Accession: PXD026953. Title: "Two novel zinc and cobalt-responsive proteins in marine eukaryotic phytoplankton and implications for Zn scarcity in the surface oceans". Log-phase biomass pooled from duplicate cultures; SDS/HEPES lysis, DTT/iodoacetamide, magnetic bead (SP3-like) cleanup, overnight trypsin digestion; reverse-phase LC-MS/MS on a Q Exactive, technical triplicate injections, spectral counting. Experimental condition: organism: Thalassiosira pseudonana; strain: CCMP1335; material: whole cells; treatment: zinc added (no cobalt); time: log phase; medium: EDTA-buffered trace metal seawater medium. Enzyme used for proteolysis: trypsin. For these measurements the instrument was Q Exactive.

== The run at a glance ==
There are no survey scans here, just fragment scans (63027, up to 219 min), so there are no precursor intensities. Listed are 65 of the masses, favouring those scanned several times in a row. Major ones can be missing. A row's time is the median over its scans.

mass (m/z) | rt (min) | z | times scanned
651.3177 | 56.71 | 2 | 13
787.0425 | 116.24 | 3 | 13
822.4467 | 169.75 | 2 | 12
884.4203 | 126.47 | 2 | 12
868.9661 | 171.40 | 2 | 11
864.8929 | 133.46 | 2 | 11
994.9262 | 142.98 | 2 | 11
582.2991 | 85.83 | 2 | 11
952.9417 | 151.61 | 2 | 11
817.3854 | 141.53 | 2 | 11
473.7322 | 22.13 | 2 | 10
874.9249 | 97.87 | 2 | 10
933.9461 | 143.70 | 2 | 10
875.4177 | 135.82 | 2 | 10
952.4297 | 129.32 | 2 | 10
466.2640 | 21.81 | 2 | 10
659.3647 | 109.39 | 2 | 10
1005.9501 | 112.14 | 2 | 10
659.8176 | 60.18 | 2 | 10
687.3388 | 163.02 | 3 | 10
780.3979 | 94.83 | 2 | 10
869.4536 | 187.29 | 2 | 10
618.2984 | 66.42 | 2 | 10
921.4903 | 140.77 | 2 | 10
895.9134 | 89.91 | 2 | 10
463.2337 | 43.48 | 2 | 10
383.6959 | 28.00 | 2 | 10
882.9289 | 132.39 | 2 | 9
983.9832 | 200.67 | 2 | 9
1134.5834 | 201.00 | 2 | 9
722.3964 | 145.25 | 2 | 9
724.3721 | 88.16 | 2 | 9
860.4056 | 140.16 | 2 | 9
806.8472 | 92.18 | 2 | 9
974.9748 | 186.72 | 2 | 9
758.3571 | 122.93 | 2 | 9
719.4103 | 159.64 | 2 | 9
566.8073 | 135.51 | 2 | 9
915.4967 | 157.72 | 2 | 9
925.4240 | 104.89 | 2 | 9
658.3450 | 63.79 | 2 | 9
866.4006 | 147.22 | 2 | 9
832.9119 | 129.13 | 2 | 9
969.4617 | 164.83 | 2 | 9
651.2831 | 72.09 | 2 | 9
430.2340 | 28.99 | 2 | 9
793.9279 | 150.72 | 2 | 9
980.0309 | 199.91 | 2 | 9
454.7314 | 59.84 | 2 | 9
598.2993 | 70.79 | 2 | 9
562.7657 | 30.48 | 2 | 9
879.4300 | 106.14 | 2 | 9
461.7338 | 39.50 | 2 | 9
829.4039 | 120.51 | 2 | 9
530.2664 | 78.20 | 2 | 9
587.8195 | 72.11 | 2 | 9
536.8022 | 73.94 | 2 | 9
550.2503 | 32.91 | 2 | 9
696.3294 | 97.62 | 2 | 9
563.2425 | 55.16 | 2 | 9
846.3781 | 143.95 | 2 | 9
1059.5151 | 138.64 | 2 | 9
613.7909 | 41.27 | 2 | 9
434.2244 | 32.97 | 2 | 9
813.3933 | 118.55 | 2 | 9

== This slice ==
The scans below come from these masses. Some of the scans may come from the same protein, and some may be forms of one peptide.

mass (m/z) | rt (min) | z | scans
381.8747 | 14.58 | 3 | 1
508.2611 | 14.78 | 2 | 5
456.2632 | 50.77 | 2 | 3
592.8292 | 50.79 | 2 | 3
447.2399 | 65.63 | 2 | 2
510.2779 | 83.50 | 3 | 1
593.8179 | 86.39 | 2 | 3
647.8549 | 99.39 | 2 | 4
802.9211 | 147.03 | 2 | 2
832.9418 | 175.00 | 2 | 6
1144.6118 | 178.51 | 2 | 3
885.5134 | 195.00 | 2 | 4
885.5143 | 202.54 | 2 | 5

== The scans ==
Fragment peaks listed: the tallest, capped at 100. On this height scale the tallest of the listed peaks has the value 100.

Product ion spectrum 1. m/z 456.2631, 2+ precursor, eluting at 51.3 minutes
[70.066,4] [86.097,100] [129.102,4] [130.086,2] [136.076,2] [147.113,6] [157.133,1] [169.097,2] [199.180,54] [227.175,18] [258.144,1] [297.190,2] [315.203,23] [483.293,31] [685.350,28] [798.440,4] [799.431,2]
Likeliest peptide: LLSDPAPAK [secure]
From: Uncharacterized protein (THAPSDRAFT_9394, B8CB74, Thalassiosira pseudonana)
Fragment ions:
86.097 → L/I immonium
199.180 → a2+
483.293 → y5+
685.350 → y7+
315.203 → y3+
227.175 → b2+
147.113 → y1+
798.440 → y8+
70.066 → P immonium
129.102 → y1-H2O+
169.097 → int. PA
130.086 → y1-NH3+
297.190 → y3-H2O+

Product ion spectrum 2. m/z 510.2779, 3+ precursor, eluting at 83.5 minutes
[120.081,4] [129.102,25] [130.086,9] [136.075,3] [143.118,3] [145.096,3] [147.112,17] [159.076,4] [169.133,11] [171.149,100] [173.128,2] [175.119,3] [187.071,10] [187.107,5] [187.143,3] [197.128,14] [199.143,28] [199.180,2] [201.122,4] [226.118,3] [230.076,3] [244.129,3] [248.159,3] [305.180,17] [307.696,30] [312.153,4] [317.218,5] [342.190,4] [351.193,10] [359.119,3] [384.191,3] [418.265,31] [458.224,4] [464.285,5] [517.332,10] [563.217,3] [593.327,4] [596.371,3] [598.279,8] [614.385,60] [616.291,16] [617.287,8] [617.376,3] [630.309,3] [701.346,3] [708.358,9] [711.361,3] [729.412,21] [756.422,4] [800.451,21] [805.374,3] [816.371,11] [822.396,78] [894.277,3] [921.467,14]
Likeliest peptide: VDKDGTIADPVLGTK [secure]
From: Rieske domain-containing protein (THAPSDRAFT_29842, B8CBE4, Thalassiosira pseudonana)
Fragment ions:
614.385 → y6+
418.265 → y4+
307.696 → y6++
129.102 → y1-H2O+
729.412 → y7+
800.451 → y8+
305.180 → y3+
147.112 → y1+
616.291 → b6+
517.332 → y5+
130.086 → y1-NH3+
598.279 → b6-H2O+
187.107 → a2+
458.224 → b4+
201.122 → y4-NH3++
312.153 → int. DPV
248.159 → y2+
711.361 → b7-H2O+
596.371 → y6-H2O+

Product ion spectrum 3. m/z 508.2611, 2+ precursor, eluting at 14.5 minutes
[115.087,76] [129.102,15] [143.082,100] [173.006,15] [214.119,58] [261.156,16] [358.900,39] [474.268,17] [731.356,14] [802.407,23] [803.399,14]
Likeliest peptide: AAAAEQAAANK [secure]
From: Uncharacterized protein (THAPSDRAFT_9394, B8CB74, Thalassiosira pseudonana)
Fragment ions:
143.082 → b2+
115.087 → a2+
214.119 → b3+
802.407 → y8+
474.268 → y5+
261.156 → y2+
129.102 → y1-H2O+

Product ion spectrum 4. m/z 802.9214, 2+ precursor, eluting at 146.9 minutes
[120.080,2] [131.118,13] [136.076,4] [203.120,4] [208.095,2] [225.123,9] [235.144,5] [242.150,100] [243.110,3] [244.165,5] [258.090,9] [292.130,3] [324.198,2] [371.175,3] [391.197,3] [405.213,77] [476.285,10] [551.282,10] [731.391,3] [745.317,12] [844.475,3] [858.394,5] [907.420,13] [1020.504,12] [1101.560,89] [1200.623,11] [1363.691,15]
Likeliest peptide: LQYVPC[+57.0215]ISTADLPK [probable]
From: Rieske domain-containing protein (THAPSDRAFT_29842, B8CBE4, Thalassiosira pseudonana)
Fragment ions:
242.150 → b2+
1101.560 → y10+
405.213 → b3+
1363.691 → y12+
1200.623 → y11+
551.282 → y10++
225.123 → b2-NH3+
258.090 → int. PC[+57.0215]
244.165 → y2+
136.076 → Y immonium
731.391 → y7+
844.475 → y8+
292.130 → int. QY
391.197 → int. QYV
371.175 → int. PC[+57.0215]I

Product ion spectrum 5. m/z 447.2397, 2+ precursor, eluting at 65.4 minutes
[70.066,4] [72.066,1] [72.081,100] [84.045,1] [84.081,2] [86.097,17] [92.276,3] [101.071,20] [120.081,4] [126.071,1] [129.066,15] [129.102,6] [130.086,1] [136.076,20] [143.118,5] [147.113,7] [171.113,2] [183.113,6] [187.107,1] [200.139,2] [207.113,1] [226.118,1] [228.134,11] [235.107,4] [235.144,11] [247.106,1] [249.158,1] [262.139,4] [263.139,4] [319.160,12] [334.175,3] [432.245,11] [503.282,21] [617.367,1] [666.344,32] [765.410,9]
Likeliest peptide: GAVYALGDK [secure]
From: Rieske domain-containing protein (THAPSDRAFT_29842, B8CBE4, Thalassiosira pseudonana)
Fragment ions:
72.081 → V immonium
666.344 → y6+
503.282 → y5+
101.071 → a2+
136.076 → Y immonium
86.097 → L/I immonium
129.066 → b2+
319.160 → y3+
432.245 → y4+
228.134 → b3+
235.144 → int. VY-CO
765.410 → y7+
147.113 → y1+
129.102 → y1-H2O+
143.118 → int. AV-CO
263.139 → int. VY
235.107 → int. YA
262.139 → y2+
334.175 → int. AVY
84.081 → K-NH3 immonium
171.113 → int. AV
200.139 → a3+
207.113 → int. YA-CO
130.086 → y1-NH3+

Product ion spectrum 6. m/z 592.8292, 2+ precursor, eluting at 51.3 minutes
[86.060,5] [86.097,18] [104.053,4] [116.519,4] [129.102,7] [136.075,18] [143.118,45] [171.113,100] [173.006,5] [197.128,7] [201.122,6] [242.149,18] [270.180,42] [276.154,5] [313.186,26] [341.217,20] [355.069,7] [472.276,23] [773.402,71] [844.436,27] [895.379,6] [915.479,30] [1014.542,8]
Likeliest peptide: AVVAAP[+15.9949]STPVEK [favoured]
From: Uncharacterized protein (THAPSDRAFT_9394, B8CB74, Thalassiosira pseudonana), if the peptide is right
Fragment ions:
171.113 → b2+
773.402 → y7+
143.118 → a2+
270.180 → b3+
915.479 → y9+
844.436 → y8+
472.276 → y4+
341.217 → b4+
242.149 → int. VAA
1014.542 → y10+
197.128 → int. PV
129.102 → y1-H2O+
276.154 → y2+

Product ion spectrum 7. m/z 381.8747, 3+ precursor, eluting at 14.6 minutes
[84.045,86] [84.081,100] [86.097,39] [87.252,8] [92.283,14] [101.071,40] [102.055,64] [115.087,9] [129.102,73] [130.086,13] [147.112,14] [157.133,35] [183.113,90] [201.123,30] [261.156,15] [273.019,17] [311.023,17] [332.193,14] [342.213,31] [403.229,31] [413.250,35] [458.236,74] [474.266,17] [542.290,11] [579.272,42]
Relative to scan 3, this peptide measures about 128.09 Da heavier. Shared peaks include that scan's y2+ and y5+. Moved by the same mass: that scan's b3+ to 342.213 (b4+ here).
Likeliest peptide: KAAAAEQAAANK [secure]
From: Uncharacterized protein (THAPSDRAFT_9394, B8CB74, Thalassiosira pseudonana)
Fragment ions:
84.081 → K-NH3 immonium
183.113 → b2-NH3+
84.045 → E-H2O immonium
129.102 → y1-H2O+
102.055 → E immonium
101.071 → Q immonium
413.250 → b5+
403.229 → y4+
342.213 → b4+
474.266 → y5+
261.156 → y2+
147.112 → y1+
332.193 → y3+
130.086 → y1-NH3+
542.290 → b6+

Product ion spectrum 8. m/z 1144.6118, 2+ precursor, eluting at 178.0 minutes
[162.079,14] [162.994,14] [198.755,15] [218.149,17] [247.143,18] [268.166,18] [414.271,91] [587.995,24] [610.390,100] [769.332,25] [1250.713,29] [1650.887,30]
Likeliest peptide: FVYDITGQNPTLSEIPVPVAK [probable]
From: Nadh-ubiquinone oxidoreductase (THAPSDRAFT_264347, B8CDS8, Thalassiosira pseudonana)
Fragment ions:
610.390 → y6+
414.271 → y4+
1650.887 → y16+
1250.713 → y12+
247.143 → b2+
268.166 → int. PVA
218.149 → y2+

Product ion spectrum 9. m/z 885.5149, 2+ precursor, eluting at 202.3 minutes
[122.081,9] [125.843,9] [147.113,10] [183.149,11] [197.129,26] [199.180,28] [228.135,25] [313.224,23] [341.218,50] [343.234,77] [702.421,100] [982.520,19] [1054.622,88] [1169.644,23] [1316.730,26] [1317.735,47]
Likeliest peptide: LIGGLFDPVGVPVYPVK [probable]
From: Rieske domain-containing protein (THAPSDRAFT_29842, B8CBE4, Thalassiosira pseudonana)
Fragment ions:
702.421 → y6+
1054.622 → y10+
343.234 → y3+
341.218 → b4+
199.180 → a2+
197.129 → int. PV
1316.730 → y12+
228.135 → int. IGG
313.224 → a4+
1169.644 → y11+
147.113 → y1+

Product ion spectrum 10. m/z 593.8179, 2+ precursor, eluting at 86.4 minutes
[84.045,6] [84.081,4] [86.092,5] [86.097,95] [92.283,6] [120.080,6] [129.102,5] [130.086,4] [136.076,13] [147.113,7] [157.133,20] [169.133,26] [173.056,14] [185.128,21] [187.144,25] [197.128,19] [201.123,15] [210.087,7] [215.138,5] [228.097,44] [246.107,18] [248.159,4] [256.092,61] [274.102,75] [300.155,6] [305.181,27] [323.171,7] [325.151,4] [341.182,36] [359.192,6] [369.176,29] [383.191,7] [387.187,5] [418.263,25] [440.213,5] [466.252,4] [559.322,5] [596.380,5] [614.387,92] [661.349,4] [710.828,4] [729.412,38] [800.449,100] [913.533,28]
Relative to scan 2, the neutral mass is about 342.19 Da lighter. Recurring here: scan 2's y1+, y2+, y3+, y4+, y6+, y7+ and y8+. Moved by the same mass: that scan's b6+ to 274.102 (b3+ here).
Likeliest peptide: DGTIADPVLGTK [secure]
From: Rieske domain-containing protein (THAPSDRAFT_29842, B8CBE4, Thalassiosira pseudonana)
Fragment ions:
800.449 → y8+
86.097 → L/I immonium
614.387 → y6+
274.102 → b3+
256.092 → b3-H2O+
729.412 → y7+
369.176 → b4-H2O+
913.533 → y9+
305.181 → y3+
169.133 → int. PV-CO
418.263 → y4+
187.144 → int. TI-CO
185.128 → int. IA
157.133 → int. IA-CO
197.128 → int. PV
246.107 → a3+
173.056 → b2+
147.113 → y1+
383.191 → int. ADPV
359.192 → a4+
300.155 → int. IAD
215.138 → int. TI
596.380 → y6-H2O+
440.213 → b5-H2O+
387.187 → b4+
129.102 → y1-H2O+
130.086 → y1-NH3+
248.159 → y2+
84.081 → K-NH3 immonium

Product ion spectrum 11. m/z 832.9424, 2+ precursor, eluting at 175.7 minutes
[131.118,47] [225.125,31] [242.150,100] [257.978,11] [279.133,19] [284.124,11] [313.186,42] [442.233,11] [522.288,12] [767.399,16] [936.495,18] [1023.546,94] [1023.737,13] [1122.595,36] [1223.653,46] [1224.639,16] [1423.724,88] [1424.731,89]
Likeliest peptide: LQAETVSAETLDFLK [secure]
From: Uncharacterized protein (THAPSDRAFT_9394, B8CB74, Thalassiosira pseudonana)
Fragment ions:
242.150 → b2+
1023.546 → y9+
1424.731 → y13+ isotope
1423.724 → y13+
1223.653 → y11+
313.186 → b3+
1122.595 → y10+
225.125 → b2-NH3+
936.495 → y8+
767.399 → y14-H2O++
522.288 → y4+
442.233 → b4+

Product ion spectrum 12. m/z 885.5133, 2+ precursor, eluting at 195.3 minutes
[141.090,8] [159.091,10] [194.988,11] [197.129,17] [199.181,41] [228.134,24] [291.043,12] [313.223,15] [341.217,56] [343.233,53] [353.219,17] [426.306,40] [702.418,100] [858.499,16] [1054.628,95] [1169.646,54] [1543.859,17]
The same precursor as scan 9, but 7 min earlier. Recurring here: scan 9's b4+, y3+, y6+, y10+ and y11+.
Likeliest peptide: LIGGLFDPVGVPVYPVK [probable]
From: Rieske domain-containing protein (THAPSDRAFT_29842, B8CBE4, Thalassiosira pseudonana)
Fragment ions:
702.418 → y6+
1054.628 → y10+
341.217 → b4+
1169.646 → y11+
343.233 → y3+
199.181 → a2+
228.134 → int. IGG
1543.859 → y15+
353.219 → int. PVGV
197.129 → int. PV
858.499 → y8+
313.223 → a4+

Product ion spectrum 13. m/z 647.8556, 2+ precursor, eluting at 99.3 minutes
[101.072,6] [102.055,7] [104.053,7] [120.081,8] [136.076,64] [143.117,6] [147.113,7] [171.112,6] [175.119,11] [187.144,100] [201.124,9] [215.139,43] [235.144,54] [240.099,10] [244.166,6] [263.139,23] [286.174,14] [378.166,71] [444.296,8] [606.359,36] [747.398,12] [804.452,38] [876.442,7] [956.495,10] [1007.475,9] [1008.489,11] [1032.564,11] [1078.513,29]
Likeliest peptide: YVDLPTPPPAPK [secure]
From: Uncharacterized protein (THAPSDRAFT_9394, B8CB74, Thalassiosira pseudonana)
Fragment ions:
378.166 → b3+
136.076 → Y immonium
235.144 → a2+
606.359 → y6+
263.139 → b2+
1032.564 → y10+
147.113 → y1+
244.166 → y2+

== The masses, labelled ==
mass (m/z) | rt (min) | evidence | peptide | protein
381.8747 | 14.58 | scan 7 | KAAAAEQAAANK | Uncharacterized protein (B8CB74)
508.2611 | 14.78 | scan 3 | AAAAEQAAANK | Uncharacterized protein (B8CB74)
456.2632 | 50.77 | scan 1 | LLSDPAPAK | Uncharacterized protein (B8CB74)
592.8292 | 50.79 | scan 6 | AVVAAP[+15.9949]STPVEK (uncertain) | Uncharacterized protein (B8CB74), if the peptide is right
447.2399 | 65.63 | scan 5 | GAVYALGDK | Rieske domain-containing protein (B8CBE4)
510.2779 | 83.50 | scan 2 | VDKDGTIADPVLGTK | Rieske domain-containing protein (B8CBE4)
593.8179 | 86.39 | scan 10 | DGTIADPVLGTK | Rieske domain-containing protein (B8CBE4)
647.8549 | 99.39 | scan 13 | YVDLPTPPPAPK | Uncharacterized protein (B8CB74)
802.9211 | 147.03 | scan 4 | LQYVPC[+57.0215]ISTADLPK | Rieske domain-containing protein (B8CBE4)
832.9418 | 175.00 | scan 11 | LQAETVSAETLDFLK | Uncharacterized protein (B8CB74)
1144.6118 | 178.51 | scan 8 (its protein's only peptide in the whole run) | FVYDITGQNPTLSEIPVPVAK | Nadh-ubiquinone oxidoreductase (B8CDS8) (rests on one peptide)
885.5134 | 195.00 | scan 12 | LIGGLFDPVGVPVYPVK | Rieske domain-containing protein (B8CBE4)
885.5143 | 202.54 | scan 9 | LIGGLFDPVGVPVYPVK | Rieske domain-containing protein (B8CBE4)

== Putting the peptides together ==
- Scans 1, 3, 7, 11 and 13: 5 peptides of Uncharacterized protein (THAPSDRAFT_9394, B8CB74, Thalassiosira pseudonana). These scans cover residues 55-63, 107-118, 388-399 and 647-661 of its 663 residues. Scan 6 may belong here too.
- Scans 2, 4, 5, 9, 10 and 12: 5 peptides of Rieske domain-containing protein (THAPSDRAFT_29842, B8CBE4, Thalassiosira pseudonana). These scans cover residues 37-50, 72-80, 93-107 and 126-142 of its 180 residues.